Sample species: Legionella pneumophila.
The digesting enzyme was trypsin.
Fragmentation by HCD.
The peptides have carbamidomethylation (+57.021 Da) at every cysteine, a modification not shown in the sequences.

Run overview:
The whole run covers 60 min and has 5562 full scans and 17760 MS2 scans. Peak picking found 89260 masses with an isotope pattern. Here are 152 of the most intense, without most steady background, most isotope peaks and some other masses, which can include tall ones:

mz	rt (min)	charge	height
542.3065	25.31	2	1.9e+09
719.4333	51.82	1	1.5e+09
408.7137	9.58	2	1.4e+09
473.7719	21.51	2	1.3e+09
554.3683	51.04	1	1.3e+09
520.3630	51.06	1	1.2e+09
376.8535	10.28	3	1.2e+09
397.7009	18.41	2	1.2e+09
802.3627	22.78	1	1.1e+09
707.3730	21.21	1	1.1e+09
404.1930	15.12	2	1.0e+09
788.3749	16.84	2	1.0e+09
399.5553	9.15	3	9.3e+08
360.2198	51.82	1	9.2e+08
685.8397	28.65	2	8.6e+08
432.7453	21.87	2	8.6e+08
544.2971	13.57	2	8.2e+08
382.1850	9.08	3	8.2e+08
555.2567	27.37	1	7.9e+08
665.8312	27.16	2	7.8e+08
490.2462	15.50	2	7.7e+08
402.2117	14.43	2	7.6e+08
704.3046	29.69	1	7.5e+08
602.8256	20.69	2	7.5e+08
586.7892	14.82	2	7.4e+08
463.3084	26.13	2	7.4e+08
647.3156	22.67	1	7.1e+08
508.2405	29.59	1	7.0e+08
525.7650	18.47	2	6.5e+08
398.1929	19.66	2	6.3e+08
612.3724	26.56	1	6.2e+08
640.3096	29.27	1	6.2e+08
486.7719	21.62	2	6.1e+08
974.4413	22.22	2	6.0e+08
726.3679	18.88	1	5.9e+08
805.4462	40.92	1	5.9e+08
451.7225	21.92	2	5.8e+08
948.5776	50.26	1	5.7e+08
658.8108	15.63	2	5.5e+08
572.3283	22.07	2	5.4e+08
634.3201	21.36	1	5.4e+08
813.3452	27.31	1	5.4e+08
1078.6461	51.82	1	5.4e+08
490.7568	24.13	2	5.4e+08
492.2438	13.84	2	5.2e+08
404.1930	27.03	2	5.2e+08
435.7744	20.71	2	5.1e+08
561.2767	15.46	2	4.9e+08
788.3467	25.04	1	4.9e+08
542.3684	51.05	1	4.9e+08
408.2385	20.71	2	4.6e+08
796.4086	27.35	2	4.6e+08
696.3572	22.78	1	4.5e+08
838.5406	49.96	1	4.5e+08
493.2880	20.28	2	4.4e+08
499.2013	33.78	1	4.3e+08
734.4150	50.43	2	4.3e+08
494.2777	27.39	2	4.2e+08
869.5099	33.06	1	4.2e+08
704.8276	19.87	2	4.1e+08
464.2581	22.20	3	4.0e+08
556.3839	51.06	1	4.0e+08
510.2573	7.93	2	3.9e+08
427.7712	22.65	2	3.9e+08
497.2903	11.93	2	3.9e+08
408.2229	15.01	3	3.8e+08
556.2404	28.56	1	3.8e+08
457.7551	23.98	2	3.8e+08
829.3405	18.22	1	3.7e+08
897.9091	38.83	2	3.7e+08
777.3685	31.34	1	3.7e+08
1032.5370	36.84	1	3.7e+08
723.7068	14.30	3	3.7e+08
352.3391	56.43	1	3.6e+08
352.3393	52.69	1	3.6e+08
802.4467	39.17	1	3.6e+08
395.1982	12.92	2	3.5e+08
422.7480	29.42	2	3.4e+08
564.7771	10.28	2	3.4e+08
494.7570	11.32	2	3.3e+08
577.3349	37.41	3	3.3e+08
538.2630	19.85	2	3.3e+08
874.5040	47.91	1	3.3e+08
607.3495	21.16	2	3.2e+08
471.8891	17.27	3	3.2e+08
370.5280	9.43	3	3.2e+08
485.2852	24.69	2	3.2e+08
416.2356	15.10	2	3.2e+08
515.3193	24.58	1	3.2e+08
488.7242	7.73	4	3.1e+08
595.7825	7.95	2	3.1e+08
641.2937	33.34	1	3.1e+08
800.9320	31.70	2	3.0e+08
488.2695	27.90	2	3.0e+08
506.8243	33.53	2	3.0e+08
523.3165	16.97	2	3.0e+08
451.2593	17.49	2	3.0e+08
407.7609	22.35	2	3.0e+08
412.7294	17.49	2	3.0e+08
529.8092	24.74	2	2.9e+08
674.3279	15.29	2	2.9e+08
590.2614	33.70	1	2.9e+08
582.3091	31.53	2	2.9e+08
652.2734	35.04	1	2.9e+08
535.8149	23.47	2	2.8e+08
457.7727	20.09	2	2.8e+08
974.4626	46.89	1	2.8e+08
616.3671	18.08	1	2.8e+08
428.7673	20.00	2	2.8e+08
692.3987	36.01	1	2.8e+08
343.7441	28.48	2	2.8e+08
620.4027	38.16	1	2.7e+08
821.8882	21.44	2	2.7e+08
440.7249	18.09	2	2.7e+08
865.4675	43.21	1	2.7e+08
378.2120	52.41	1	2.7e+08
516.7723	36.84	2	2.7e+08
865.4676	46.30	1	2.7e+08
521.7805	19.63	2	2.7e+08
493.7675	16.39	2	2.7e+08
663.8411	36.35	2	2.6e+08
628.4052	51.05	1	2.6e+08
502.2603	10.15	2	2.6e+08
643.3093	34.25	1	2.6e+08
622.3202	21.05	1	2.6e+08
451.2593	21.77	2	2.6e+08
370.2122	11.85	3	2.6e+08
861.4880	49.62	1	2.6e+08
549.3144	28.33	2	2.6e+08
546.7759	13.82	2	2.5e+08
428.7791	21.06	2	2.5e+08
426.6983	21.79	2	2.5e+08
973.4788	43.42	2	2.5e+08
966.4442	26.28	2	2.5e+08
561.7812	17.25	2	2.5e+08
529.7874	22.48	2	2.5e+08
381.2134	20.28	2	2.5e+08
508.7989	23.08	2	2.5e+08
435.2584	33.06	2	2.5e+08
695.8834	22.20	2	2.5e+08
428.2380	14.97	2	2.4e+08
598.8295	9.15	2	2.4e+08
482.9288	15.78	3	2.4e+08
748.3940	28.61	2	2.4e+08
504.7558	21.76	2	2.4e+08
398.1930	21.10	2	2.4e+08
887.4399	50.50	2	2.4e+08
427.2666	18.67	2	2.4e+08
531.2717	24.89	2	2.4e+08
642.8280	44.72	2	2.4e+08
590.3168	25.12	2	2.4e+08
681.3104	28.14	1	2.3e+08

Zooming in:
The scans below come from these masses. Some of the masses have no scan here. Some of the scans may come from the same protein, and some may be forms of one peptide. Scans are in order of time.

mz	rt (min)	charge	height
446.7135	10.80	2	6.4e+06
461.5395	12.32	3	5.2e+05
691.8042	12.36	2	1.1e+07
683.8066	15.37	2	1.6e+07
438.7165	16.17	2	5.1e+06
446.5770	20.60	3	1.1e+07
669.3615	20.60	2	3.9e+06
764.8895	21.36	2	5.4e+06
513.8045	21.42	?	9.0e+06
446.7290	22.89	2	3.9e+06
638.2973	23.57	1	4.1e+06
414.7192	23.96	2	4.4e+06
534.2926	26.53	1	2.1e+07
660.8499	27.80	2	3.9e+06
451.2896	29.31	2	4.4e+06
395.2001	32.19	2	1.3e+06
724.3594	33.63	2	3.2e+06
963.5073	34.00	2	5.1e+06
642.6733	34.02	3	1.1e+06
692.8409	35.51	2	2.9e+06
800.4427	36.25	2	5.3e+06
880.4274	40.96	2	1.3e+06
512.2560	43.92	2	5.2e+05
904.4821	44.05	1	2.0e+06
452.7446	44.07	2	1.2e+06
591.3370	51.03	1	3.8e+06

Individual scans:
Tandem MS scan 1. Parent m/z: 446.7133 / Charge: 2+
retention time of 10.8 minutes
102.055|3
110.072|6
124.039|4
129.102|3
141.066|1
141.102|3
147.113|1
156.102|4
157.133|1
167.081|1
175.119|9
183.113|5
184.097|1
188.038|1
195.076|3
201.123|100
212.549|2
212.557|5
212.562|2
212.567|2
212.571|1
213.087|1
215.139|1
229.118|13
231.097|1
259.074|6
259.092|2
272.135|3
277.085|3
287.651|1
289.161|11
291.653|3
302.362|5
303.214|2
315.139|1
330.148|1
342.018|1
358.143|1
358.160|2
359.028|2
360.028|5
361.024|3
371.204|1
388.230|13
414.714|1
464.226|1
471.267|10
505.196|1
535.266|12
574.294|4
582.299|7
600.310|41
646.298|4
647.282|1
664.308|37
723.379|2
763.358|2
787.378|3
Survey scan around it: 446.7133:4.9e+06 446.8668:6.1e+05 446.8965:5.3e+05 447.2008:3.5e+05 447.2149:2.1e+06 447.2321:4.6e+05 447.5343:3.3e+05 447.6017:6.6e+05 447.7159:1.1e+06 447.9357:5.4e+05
Best hit: DIEM[+15.9949]VNR 99%
From: Patatin (I8Y58_002016, A0AAN5R5J2)
Fragment ions:
  175.119 y1
  289.161 y2
  388.230 y3
  535.266 y4
  664.308 y5
  229.118 b2
  358.160 b3
  505.196 b4
  272.135 y2-NH3
  371.204 y3-NH3
  471.267 y4-CH4SO
  600.310 y5-CH4SO
  646.298 y5-H2O
  647.282 y5-NH3
  201.123 a2
  414.714 precursor-CH4SO 2+
  259.074 internal-EM[+15.9949]-H2O
  277.085 internal-EM[+15.9949]
  102.055 immonium E

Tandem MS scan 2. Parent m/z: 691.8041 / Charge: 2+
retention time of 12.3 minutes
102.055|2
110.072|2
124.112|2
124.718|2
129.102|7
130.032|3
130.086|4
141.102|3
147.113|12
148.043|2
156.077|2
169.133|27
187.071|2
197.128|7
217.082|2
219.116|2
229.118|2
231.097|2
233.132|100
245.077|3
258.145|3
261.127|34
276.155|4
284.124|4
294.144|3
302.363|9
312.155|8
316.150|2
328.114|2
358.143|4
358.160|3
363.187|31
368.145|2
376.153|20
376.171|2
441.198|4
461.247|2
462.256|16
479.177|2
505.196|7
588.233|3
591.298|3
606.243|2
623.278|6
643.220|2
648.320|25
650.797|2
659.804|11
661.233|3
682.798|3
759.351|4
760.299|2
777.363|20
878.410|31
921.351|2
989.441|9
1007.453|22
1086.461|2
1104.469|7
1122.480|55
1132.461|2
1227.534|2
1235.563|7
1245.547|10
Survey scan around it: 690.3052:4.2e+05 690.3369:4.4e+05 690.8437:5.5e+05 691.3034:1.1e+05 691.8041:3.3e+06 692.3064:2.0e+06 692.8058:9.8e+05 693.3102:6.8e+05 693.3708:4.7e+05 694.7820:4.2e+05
Best hit: M[+15.9949]LDETEGEVSEK 99%
From: Zinc metalloprotease (rseP, A0AAN5PJN1)
Fragment ions:
  147.113 y1
  276.155 y2
  363.187 y3
  462.256 y4
  591.298 y5
  648.320 y6
  777.363 y7
  878.410 y8
  1007.453 y9
  1122.480 y10
  1235.563 y11
  261.127 b2
  376.153 b3
  505.196 b4
  606.243 b5
  921.351 b8
  129.102 y1-H2O
  130.086 y1-NH3
  258.145 y2-H2O
  316.150 y6-NH3 2+
  759.351 y7-H2O
  989.441 y9-H2O
  1104.469 y10-H2O
  197.128 b2-CH4SO
  312.155 b3-CH4SO
  358.143 b3-H2O
  441.198 b4-CH4SO
  588.233 b5-H2O
  233.132 a2
  659.804 precursor-CH4SO 2+
  682.798 precursor-H2O 2+
  187.071 internal-EG
  217.082 internal-SE
  229.118 internal-LD
  231.097 internal-ET
  245.077 internal-DE
  358.160 internal-LDE
  102.055 immonium E

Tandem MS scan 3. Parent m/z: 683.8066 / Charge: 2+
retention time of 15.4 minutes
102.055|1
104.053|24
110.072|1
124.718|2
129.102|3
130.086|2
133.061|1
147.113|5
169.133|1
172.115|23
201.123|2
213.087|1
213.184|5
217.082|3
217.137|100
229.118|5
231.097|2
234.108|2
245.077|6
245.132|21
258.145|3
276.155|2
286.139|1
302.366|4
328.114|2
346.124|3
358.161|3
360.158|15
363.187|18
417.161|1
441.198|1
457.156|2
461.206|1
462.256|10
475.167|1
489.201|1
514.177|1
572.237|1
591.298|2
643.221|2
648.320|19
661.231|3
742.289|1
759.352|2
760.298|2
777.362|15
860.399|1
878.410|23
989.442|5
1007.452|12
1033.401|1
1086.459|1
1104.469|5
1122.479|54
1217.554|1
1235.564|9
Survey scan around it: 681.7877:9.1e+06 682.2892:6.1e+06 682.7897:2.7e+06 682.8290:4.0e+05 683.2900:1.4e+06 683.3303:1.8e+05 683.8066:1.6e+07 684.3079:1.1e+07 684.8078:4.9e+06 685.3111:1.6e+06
Against scan 2, this peptide measures about 15.99 Da lighter. Recurring here: scan 2's y4, y5, y6, y7, y8, y9, y10 and y11. Moved by the same mass: scan 2's b2 to 245.132, b3 to 360.158, b4 to 489.201.
Best hit: MLDETEGEVSEK 99%
From: Zinc metalloprotease (rseP, A0AAN5PJN1)
Fragment ions:
  147.113 y1
  276.155 y2
  363.187 y3
  462.256 y4
  591.298 y5
  648.320 y6
  777.362 y7
  878.410 y8
  1007.452 y9
  1122.479 y10
  1235.564 y11
  245.132 b2
  360.158 b3
  489.201 b4
  129.102 y1-H2O
  130.086 y1-NH3
  258.145 y2-H2O
  759.352 y7-H2O
  860.399 y8-H2O
  989.442 y9-H2O
  1104.469 y10-H2O
  1217.554 y11-H2O
  572.237 b5-H2O
  217.137 a2
  461.206 a4
  201.123 internal-LD-CO
  213.087 internal-ET-H2O
  217.082 internal-SE
  229.118 internal-LD
  231.097 internal-ET
  245.077 internal-DE
  286.139 internal-GEV
  328.114 internal-DET-H2O
  346.124 internal-DET
  358.161 internal-LDE
  417.161 internal-ETEG
  475.167 internal-DETE
  102.055 immonium E
  104.053 immonium M

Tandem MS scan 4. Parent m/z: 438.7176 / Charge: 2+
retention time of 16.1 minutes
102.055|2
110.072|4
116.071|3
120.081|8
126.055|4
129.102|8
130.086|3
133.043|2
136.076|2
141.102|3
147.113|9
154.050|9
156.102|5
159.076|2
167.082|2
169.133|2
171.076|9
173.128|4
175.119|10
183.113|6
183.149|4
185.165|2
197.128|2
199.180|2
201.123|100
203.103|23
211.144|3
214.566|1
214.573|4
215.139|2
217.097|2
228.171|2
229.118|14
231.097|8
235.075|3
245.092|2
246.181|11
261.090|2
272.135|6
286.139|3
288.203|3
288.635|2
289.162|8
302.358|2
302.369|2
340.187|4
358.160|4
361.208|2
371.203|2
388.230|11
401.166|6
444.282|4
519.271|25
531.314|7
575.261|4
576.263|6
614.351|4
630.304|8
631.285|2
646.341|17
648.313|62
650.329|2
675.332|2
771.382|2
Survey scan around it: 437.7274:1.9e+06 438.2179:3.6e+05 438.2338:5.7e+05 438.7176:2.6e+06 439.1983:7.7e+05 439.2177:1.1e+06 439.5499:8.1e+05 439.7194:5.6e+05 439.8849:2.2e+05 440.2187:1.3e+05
Compared with scan 1, this peptide measures about 15.99 Da lighter. Shared peaks include that scan's b2, b3, y1, y2 and y3. Shifted by that mass: scan 1's y4 to 519.271, y5 to 648.313.
Best hit: DIEMVNR 98%
From: Patatin (I8Y58_002016, A0AAN5R5J2)
Fragment ions:
  175.119 y1
  289.162 y2
  388.230 y3
  519.271 y4
  648.313 y5
  229.118 b2
  358.160 b3
  272.135 y2-NH3
  371.203 y3-NH3
  630.304 y5-H2O
  631.285 y5-NH3
  201.123 a2
  261.090 internal-EM
  102.055 immonium E

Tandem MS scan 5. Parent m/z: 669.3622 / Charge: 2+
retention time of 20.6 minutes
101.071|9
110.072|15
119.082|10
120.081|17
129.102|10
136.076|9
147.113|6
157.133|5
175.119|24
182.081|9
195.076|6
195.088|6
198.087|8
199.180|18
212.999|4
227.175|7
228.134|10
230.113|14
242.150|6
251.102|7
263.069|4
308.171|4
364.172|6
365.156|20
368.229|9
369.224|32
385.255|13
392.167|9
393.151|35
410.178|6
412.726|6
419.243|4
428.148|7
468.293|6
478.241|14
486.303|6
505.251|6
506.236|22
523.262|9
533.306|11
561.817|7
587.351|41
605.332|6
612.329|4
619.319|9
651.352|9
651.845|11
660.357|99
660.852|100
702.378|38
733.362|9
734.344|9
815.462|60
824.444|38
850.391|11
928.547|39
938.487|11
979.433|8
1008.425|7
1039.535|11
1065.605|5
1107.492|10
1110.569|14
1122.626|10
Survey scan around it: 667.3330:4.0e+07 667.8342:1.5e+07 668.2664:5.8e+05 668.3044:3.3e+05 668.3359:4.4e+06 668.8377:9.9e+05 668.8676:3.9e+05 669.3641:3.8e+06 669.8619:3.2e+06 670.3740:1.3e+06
Best hit: QSGHLLDTTPLR 99%
From: Patatin (I8Y58_002016, A0AAN5R5J2)
Fragment ions:
  175.119 y1
  385.255 y3
  486.303 y4
  587.351 y5
  702.378 y6
  815.462 y7
  928.547 y8
  1065.605 y9
  533.306 y9 2+
  1122.626 y10
  561.817 y10 2+
  605.332 y11 2+
  410.178 b4
  523.262 b5
  368.229 y3-NH3
  468.293 y4-H2O
  198.087 b2-H2O
  392.167 b4-H2O
  393.151 b4-NH3
  505.251 b5-H2O
  506.236 b5-NH3
  619.319 b6-NH3
  733.362 b7-H2O
  734.344 b7-NH3
  101.071 a1
  660.357 precursor-H2O 2+
  660.852 precursor-NH3 2+
  195.088 internal-GH
  199.180 internal-LL-CO
  227.175 internal-LL
  308.171 internal-GHL
  110.072 immonium H

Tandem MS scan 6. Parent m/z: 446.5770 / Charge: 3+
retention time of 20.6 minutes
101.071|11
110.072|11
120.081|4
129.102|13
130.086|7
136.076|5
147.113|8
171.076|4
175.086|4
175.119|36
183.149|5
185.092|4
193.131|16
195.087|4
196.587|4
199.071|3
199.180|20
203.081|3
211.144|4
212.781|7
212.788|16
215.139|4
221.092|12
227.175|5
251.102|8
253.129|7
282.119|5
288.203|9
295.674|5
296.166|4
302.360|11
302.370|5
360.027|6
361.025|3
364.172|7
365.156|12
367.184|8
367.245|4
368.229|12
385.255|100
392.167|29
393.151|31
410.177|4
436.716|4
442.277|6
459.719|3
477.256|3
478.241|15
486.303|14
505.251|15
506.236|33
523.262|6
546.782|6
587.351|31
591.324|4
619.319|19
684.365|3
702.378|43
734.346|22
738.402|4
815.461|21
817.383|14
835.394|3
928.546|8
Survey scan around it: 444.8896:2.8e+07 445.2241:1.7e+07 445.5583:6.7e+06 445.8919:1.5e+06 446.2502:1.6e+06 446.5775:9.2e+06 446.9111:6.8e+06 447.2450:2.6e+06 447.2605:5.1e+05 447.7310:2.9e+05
The same neutral mass as scan 5, at another charge and at about the same time. The peaks in common include scan 5's b5, y1, y3, y4, y5, y6, y7 and y8.
Best hit: QSGHLLDTTPLR 99%
From: Patatin (I8Y58_002016, A0AAN5R5J2)
Fragment ions:
  175.119 y1
  288.203 y2
  385.255 y3
  193.131 y3 2+
  486.303 y4
  587.351 y5
  702.378 y6
  815.461 y7
  928.546 y8
  410.177 b4
  523.262 b5
  367.245 y3-H2O
  368.229 y3-NH3
  684.365 y6-H2O
  199.071 b2-NH3
  392.167 b4-H2O
  393.151 b4-NH3
  196.587 b4-H2O 2+
  505.251 b5-H2O
  506.236 b5-NH3
  253.129 b5-H2O 2+
  619.319 b6-NH3
  734.346 b7-NH3
  367.184 b7-H2O 2+
  835.394 b8-NH3
  101.071 a1
  183.149 internal-PL-CO
  195.087 internal-GH
  199.180 internal-LL-CO
  211.144 internal-PL
  227.175 internal-LL
  282.119 internal-SGH
  110.072 immonium H

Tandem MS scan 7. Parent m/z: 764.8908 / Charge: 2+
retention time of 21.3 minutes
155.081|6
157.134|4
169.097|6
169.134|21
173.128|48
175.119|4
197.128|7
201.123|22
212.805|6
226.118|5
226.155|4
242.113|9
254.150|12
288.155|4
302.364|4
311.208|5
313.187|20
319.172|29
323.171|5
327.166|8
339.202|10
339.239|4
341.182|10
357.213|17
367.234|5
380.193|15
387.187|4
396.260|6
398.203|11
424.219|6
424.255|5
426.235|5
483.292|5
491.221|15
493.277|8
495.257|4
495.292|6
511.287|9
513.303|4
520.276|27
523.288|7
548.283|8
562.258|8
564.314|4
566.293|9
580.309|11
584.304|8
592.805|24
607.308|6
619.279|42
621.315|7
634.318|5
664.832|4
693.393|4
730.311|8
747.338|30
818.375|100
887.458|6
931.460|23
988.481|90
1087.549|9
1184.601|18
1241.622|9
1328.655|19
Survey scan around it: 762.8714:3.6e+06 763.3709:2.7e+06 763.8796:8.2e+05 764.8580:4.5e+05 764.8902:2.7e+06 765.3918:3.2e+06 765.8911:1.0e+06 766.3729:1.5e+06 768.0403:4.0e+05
Best hit: SISGPVGIAQGAGDSGR 99%
From: Zinc metalloprotease (rseP, A0AAN5PJN1)
Fragment ions:
  175.119 y1
  319.172 y3
  491.221 y5
  562.258 y6
  619.279 y7
  747.338 y8
  818.375 y9
  931.460 y10
  988.481 y11
  1087.549 y12
  1184.601 y13
  592.805 y13 2+
  1241.622 y14
  621.315 y14 2+
  1328.655 y15
  664.832 y15 2+
  201.123 b2
  288.155 b3
  730.311 y8-NH3
  327.166 b4-H2O
  424.219 b5-H2O
  523.288 b6-H2O
  580.309 b7-H2O
  693.393 b8-H2O
  173.128 a2
  155.081 internal-GP
  169.134 internal-PV-CO
  197.128 internal-PV
  242.113 internal-SGP
  254.150 internal-GPV
  313.187 internal-IAQ
  341.182 internal-SGPV
  367.234 internal-PVGI

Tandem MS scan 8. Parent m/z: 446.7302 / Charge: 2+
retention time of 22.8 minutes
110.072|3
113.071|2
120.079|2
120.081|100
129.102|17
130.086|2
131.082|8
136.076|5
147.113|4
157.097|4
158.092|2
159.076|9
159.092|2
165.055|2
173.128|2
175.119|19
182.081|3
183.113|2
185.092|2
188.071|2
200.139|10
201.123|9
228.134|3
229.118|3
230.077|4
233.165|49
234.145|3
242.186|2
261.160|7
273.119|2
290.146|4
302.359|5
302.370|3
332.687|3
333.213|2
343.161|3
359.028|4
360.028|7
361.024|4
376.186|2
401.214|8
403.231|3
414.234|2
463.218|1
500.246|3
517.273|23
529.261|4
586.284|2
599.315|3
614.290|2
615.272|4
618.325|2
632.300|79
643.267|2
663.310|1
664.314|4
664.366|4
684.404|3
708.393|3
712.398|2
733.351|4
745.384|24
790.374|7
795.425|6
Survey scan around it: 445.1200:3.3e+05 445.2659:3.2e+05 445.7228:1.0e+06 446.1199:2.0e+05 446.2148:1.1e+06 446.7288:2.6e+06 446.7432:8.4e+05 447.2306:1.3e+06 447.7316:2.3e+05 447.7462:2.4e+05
Best hit: FLDNLDR 99%
From: Patatin (I8Y58_002016, A0AAN5R5J2)
Fragment ions:
  175.119 y1
  290.146 y2
  403.231 y3
  517.273 y4
  632.300 y5
  745.384 y6
  261.160 b2
  376.186 b3
  158.092 y1-NH3
  273.119 y2-NH3
  500.246 y4-NH3
  614.290 y5-H2O
  615.272 y5-NH3
  586.284 b5-NH3
  233.165 a2
  200.139 internal-NL-CO
  201.123 internal-LD-CO
  228.134 internal-NL
  229.118 internal-LD
  230.077 internal-DN
  343.161 internal-LDN
  120.081 immonium F

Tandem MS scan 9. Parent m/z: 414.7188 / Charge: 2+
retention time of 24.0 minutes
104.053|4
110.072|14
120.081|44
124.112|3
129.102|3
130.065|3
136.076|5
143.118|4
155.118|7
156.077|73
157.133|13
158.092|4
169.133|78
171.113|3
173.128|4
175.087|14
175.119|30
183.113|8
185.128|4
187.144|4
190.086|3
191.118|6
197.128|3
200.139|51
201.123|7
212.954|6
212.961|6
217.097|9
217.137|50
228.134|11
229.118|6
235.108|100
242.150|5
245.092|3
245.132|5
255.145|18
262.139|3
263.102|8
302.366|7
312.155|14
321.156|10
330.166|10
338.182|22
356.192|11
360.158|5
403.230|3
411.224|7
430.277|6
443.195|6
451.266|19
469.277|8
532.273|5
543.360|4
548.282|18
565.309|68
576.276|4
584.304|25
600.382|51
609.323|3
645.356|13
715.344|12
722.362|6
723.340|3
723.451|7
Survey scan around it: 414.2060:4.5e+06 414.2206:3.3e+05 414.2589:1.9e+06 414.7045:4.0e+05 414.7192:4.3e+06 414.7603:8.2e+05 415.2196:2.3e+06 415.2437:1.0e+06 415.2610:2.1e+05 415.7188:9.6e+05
Best hit: LMDITVH 99%
From: Zinc metalloprotease (rseP, A0AAN5PJN1)
Fragment ions:
  156.077 y1
  255.145 y2
  356.192 y3
  469.277 y4
  584.304 y5
  715.344 y6
  245.132 b2
  360.158 b3
  338.182 y3-H2O
  451.266 y4-H2O
  217.137 a2
  312.155 internal-DIT-H2O
  330.166 internal-DIT
  104.053 immonium M
  110.072 immonium H

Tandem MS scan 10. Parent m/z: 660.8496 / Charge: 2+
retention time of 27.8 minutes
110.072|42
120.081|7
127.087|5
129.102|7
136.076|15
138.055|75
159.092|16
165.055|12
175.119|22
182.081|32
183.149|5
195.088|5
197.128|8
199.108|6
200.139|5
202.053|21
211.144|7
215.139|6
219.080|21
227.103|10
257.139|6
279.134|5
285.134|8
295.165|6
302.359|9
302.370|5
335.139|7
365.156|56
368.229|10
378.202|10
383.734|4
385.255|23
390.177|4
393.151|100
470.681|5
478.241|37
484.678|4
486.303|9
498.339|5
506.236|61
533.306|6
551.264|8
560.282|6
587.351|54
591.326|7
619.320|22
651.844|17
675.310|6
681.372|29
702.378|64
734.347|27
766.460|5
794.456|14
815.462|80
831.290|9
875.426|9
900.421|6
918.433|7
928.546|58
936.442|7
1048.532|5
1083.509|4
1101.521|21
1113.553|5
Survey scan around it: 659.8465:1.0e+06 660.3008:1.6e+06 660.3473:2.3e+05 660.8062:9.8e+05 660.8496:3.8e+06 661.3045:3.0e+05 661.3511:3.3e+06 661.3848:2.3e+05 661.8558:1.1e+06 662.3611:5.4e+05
Relative to scan 6, the neutral mass is about 17.02 Da lighter. The peaks in common include scan 6's y1, y3, y4, y5, y6, y7 and y8. Moved by the same mass: scan 6's b4 to 393.151, b5 to 506.236.
Best hit: [-17.0265]-QSGHLLDTTPLR 99%
From: Patatin (I8Y58_002016, A0AAN5R5J2)
Fragment ions:
  175.119 y1
  385.255 y3
  486.303 y4
  587.351 y5
  702.378 y6
  815.462 y7
  928.546 y8
  533.306 y9 2+
  393.151 b4
  506.236 b5
  619.320 b6
  734.347 b7
  936.442 b9
  368.229 y3-NH3
  918.433 b9-H2O
  365.156 a4
  478.241 a5
  591.326 a6
  651.844 precursor-H2O 2+
  183.149 internal-PL-CO
  195.088 internal-GH
  199.108 internal-TP
  211.144 internal-PL
  110.072 immonium H

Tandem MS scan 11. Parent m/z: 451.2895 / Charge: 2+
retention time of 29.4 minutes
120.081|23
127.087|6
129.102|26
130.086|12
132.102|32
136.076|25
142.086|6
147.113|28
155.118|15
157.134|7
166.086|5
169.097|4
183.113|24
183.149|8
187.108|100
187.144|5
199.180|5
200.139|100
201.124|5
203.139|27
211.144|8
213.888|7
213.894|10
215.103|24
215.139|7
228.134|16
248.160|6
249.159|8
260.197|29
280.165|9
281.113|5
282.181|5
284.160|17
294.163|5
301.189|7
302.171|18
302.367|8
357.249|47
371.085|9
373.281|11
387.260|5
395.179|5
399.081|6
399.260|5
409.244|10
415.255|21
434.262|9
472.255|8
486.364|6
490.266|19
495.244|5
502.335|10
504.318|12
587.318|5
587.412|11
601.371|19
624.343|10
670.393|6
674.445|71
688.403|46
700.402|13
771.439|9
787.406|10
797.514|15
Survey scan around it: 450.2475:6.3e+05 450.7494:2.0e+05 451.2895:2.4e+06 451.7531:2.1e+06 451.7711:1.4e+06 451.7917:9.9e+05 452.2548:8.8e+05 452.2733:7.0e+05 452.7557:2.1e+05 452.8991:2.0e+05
Best hit: NLSTLIIK 99%
From: Patatin (I8Y58_002016, A0AAN5R5J2)
Fragment ions:
  147.113 y1
  260.197 y2
  373.281 y3
  486.364 y4
  587.412 y5
  674.445 y6
  228.134 b2
  129.102 y1-H2O
  130.086 y1-NH3
  200.139 a2
  284.160 internal-LST-H2O
  302.171 internal-LST
  415.255 internal-LSTL

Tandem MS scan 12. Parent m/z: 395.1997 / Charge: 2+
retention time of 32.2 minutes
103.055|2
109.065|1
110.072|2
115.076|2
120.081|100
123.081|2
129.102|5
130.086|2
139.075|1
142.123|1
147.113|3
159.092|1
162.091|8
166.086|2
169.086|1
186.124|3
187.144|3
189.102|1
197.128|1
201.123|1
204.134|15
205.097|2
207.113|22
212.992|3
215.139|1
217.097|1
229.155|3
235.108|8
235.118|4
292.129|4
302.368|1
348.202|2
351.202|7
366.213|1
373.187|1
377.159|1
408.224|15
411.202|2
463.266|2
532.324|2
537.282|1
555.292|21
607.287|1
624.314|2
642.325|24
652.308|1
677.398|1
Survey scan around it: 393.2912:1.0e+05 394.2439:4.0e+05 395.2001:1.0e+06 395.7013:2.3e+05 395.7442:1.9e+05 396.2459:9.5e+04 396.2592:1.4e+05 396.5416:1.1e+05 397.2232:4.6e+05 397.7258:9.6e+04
Best hit: FSFGFGK 99%
From: Zinc metalloprotease (rseP, A0AAN5PJN1)
Fragment ions:
  147.113 y1
  204.134 y2
  351.202 y3
  408.224 y4
  555.292 y5
  642.325 y6
  235.108 b2
  129.102 y1-H2O
  130.086 y1-NH3
  186.124 y2-H2O
  624.314 y6-H2O
  217.097 b2-H2O
  207.113 a2
  205.097 internal-FG
  292.129 internal-SFG
  120.081 immonium F

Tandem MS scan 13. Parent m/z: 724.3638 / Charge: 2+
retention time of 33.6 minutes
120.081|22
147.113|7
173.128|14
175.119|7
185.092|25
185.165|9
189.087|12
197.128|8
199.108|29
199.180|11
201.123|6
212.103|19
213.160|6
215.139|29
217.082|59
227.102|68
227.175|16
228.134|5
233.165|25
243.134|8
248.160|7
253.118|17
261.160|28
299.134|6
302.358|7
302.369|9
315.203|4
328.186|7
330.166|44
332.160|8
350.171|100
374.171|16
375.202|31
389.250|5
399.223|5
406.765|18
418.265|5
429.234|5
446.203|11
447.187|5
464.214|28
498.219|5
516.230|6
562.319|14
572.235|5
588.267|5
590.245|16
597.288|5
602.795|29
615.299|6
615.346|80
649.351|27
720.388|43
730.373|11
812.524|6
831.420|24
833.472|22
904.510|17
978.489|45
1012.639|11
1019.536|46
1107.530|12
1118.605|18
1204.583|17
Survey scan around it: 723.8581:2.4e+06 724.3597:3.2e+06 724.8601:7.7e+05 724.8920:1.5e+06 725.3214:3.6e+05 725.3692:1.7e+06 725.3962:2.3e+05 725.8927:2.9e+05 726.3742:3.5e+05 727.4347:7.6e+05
Best hit: ELPEFTDPETLR at M+1 99%
From: Patatin (I8Y58_002016, A0AAN5R5J2)
Fragment ions:
  175.119 y1
  389.250 y3
  615.346 y5
  730.373 y6
  831.420 y7
  978.489 y8
  1107.530 y9
  1204.583 y10
  602.795 y10 2+
  243.134 b2
  215.139 a2
  374.171 internal-PEF
  590.245 internal-PEFTD
  120.081 immonium F

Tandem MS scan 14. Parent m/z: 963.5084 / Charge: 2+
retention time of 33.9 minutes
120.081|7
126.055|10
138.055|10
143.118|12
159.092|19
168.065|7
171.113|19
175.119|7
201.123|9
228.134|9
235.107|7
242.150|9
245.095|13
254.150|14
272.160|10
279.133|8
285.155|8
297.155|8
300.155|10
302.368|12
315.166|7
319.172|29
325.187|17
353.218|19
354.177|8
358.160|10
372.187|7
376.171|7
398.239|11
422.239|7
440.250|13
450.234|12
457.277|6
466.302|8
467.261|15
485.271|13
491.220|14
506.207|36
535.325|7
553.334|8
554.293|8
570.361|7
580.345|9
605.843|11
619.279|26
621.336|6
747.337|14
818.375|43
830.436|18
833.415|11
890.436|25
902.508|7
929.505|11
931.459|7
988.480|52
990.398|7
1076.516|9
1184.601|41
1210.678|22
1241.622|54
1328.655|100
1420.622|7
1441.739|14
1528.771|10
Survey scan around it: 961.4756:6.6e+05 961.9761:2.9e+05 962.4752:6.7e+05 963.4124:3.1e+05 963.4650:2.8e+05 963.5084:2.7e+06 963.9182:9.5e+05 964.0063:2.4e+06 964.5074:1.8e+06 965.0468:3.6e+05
Relative to scan 7, the neutral mass is about 397.24 Da heavier. Shared peaks include scan 7's y7, y8, y9, y10, y11, y13, y14 and y15.
Best hit: LGLNSISGPVGIAQGAGDSGR 99%
From: Zinc metalloprotease (rseP, A0AAN5PJN1)
Fragment ions:
  175.119 y1
  319.172 y3
  491.220 y5
  619.279 y7
  747.337 y8
  818.375 y9
  931.459 y10
  988.480 y11
  1184.601 y13
  1241.622 y14
  1328.655 y15
  1441.739 y16
  1528.771 y17
  171.113 b2
  398.239 b4
  485.271 b5
  467.261 b5-H2O
  580.345 b6-H2O
  143.118 a2
  457.277 a5
  201.123 internal-SI
  228.134 internal-LN
  242.150 internal-GIA
  254.150 internal-GPV
  285.155 internal-GLN
  297.155 internal-LNS-H2O
  315.166 internal-LNS
  372.187 internal-GLNS

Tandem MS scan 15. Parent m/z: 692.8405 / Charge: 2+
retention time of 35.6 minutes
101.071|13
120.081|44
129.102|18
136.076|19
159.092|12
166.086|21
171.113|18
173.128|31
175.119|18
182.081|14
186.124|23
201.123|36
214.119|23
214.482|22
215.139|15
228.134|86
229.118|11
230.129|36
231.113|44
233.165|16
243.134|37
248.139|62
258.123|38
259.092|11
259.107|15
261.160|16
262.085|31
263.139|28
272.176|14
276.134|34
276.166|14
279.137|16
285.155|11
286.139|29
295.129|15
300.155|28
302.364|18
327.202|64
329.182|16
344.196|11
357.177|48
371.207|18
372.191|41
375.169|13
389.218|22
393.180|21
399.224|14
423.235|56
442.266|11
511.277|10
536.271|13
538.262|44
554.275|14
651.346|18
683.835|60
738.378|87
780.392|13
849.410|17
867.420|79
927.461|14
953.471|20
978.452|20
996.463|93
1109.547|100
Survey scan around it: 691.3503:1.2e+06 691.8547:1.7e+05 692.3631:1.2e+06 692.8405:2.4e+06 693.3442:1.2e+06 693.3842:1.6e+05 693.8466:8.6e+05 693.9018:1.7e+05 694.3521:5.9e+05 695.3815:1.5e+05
Best hit: QFLEESIDFTR 99%
From: Patatin (I8Y58_002016, A0AAN5R5J2)
Fragment ions:
  175.119 y1
  276.166 y2
  423.235 y3
  538.262 y4
  651.346 y5
  738.378 y6
  867.420 y7
  996.463 y8
  1109.547 y9
  276.134 b2
  389.218 b3
  849.410 y7-H2O
  978.452 y8-H2O
  258.123 b2-H2O
  259.107 b2-NH3
  371.207 b3-H2O
  372.191 b3-NH3
  101.071 a1
  248.139 a2
  683.835 precursor-H2O 2+
  173.128 internal-SI-CO
  201.123 internal-SI
  215.139 internal-LE-CO
  229.118 internal-ID
  233.165 internal-FL-CO
  243.134 internal-LE
  259.092 internal-EE
  261.160 internal-FL
  120.081 immonium F

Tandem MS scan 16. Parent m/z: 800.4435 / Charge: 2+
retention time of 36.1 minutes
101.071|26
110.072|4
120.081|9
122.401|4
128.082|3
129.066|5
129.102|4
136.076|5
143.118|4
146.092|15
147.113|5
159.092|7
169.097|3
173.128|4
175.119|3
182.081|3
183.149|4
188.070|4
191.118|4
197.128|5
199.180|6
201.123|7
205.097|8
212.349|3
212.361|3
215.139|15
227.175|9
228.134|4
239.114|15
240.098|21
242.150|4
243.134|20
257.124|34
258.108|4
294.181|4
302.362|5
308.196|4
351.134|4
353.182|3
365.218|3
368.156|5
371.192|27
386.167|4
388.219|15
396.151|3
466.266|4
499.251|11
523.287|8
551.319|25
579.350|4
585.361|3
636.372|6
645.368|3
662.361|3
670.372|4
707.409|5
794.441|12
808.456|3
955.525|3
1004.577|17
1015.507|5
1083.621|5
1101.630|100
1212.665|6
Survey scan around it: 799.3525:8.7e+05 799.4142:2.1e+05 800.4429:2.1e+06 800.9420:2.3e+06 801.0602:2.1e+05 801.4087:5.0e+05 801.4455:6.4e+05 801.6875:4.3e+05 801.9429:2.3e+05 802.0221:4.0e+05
Best hit: LEQQPPISALGTAFK 99%
From: Zinc metalloprotease (rseP, A0AAN5PJN1)
Fragment ions:
  147.113 y1
  294.181 y2
  365.218 y3
  466.266 y4
  523.287 y5
  636.372 y6
  707.409 y7
  794.441 y8
  1004.577 y10
  1101.630 y11
  551.319 y11 2+
  243.134 b2
  371.192 b3
  499.251 b4
  129.102 y1-H2O
  1083.621 y11-H2O
  1212.665 y12-NH3
  670.372 y13-H2O 2+
  353.182 b3-H2O
  215.139 a2
  173.128 internal-IS-CO
  201.123 internal-IS
  240.098 internal-EQ-H2O
  242.150 internal-ALG
  257.124 internal-QQ
  258.108 internal-EQ
  308.196 internal-PPI
  368.156 internal-EQQ-H2O
  386.167 internal-EQQ
  579.350 internal-PPISAL
  101.071 immonium Q
  120.081 immonium F

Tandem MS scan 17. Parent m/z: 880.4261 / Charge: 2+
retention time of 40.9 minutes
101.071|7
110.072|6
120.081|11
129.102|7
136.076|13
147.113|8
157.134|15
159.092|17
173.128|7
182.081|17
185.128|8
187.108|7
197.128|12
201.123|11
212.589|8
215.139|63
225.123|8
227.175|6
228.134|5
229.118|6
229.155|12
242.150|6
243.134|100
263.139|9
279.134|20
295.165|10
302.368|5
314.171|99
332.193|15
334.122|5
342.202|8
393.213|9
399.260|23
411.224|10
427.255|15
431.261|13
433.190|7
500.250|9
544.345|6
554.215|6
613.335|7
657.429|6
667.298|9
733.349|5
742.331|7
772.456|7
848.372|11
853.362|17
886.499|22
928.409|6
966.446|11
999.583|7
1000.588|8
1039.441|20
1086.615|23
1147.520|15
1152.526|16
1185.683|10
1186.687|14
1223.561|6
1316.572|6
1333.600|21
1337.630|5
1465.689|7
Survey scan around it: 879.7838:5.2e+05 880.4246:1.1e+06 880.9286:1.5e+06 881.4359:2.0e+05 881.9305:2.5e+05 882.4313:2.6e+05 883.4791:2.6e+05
Best hit: LEAIWGEIHCQQIY 99%
From: Patatin (I8Y58_002016, A0AAN5R5J2)
Fragment ions:
  182.081 y1
  295.165 y2
  848.372 y6
  1147.520 y9
  1333.600 y10
  667.298 y10 2+
  243.134 b2
  314.171 b3
  427.255 b4
  613.335 b5
  1337.630 b11
  1465.689 b12
  733.349 b12 2+
  1316.572 y10-NH3
  225.123 b2-H2O
  215.139 a2
  399.260 a4
  157.134 internal-AI-CO
  185.128 internal-AI
  242.150 internal-QI
  500.250 internal-EAIW
  554.215 internal-HCQQ
  101.071 immonium Q
  110.072 immonium H
  136.076 immonium Y
  159.092 immonium W

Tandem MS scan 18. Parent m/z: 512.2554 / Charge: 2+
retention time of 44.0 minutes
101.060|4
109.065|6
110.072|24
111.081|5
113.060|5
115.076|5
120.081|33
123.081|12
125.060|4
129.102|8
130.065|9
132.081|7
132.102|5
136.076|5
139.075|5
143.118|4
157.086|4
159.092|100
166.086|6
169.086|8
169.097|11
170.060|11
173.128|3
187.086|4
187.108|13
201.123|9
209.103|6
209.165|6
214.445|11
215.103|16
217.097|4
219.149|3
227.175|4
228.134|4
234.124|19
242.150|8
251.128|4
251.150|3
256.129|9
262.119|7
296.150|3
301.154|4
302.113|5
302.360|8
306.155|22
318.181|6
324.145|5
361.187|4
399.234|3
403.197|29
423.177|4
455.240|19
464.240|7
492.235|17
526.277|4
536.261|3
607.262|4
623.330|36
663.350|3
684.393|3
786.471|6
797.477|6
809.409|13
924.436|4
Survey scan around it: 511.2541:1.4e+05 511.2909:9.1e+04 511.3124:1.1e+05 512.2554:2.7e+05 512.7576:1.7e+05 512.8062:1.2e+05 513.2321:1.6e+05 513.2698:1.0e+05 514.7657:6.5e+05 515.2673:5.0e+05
Best hit: VDWPAHWL 99%
From: Zinc metalloprotease (rseP, A0AAN5PJN1)
Fragment ions:
  132.102 y1
  318.181 y2
  455.240 y3
  526.277 y4
  623.330 y5
  809.409 y6
  924.436 y7
  215.103 b2
  187.108 a2
  306.155 internal-PAH
  492.235 internal-WPAH
  110.072 immonium H
  159.092 immonium W

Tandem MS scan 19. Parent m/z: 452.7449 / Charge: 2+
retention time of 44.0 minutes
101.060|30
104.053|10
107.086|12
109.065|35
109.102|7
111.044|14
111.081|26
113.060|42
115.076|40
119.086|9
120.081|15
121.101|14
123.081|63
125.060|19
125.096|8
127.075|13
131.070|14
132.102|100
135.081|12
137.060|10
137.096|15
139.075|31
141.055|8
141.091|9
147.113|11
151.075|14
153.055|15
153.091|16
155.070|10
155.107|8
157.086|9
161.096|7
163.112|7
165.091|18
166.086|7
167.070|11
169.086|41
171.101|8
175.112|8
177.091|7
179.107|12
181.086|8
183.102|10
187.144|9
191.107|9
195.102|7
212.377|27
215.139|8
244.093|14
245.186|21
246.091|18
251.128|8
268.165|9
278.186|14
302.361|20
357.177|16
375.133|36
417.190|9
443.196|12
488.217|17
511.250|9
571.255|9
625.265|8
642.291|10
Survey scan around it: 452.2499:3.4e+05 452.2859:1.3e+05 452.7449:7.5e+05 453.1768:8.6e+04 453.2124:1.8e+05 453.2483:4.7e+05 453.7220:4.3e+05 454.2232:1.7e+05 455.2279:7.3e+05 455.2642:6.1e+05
Best hit: MNEIATLL 98%
From: Patatin (I8Y58_002016, A0AAN5R5J2)
Fragment ions:
  132.102 y1
  245.186 y2
  246.091 b2
  375.133 b3
  488.217 b4
  642.291 b6-H2O
  104.053 immonium M

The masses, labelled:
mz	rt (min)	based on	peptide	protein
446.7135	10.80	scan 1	DIEM[+15.9949]VNR	Patatin (A0AAN5R5J2)
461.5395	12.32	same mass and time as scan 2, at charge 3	M[+15.9949]LDETEGEVSEK	rseP
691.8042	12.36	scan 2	M[+15.9949]LDETEGEVSEK	rseP
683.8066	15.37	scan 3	MLDETEGEVSEK	rseP
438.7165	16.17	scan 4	DIEMVNR	Patatin (A0AAN5R5J2)
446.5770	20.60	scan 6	QSGHLLDTTPLR	Patatin (A0AAN5R5J2)
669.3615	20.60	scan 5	QSGHLLDTTPLR	Patatin (A0AAN5R5J2)
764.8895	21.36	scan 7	SISGPVGIAQGAGDSGR	rseP
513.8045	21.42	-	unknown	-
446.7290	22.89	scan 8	FLDNLDR	Patatin (A0AAN5R5J2)
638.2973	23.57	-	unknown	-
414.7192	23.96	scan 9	LMDITVH	rseP
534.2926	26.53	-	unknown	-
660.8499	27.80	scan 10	[-17.0265]-QSGHLLDTTPLR	Patatin (A0AAN5R5J2)
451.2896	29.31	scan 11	NLSTLIIK	Patatin (A0AAN5R5J2)
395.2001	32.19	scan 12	FSFGFGK	rseP
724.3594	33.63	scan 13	ELPEFTDPETLR at M+1	Patatin (A0AAN5R5J2)
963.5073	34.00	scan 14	LGLNSISGPVGIAQGAGDSGR	rseP
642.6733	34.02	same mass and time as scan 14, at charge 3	LGLNSISGPVGIAQGAGDSGR	rseP
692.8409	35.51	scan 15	QFLEESIDFTR	Patatin (A0AAN5R5J2)
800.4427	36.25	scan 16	LEQQPPISALGTAFK	rseP
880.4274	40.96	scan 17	LEAIWGEIHCQQIY	Patatin (A0AAN5R5J2)
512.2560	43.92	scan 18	VDWPAHWL	rseP
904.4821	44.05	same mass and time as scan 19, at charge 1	MNEIATLL	Patatin (A0AAN5R5J2)
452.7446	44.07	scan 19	MNEIATLL	Patatin (A0AAN5R5J2)
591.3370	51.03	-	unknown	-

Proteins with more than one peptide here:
- Scans 1, 4, 5, 6, 8, 10, 11, 13, 15, 17 and 19: 8 peptides of Patatin (I8Y58_002016, A0AAN5R5J2). These scans cover residues 67-80, 94-101, 104-126, 231-242 and 260-281 of its 370 residues.
- Scans 2, 3, 7, 9, 12, 14, 16 and 18: 7 peptides of Zinc metalloprotease (rseP, A0AAN5PJN1). These scans cover residues 62-68, 94-105, 305-311, 332-339, 341-355 and 376-396 of its 475 residues.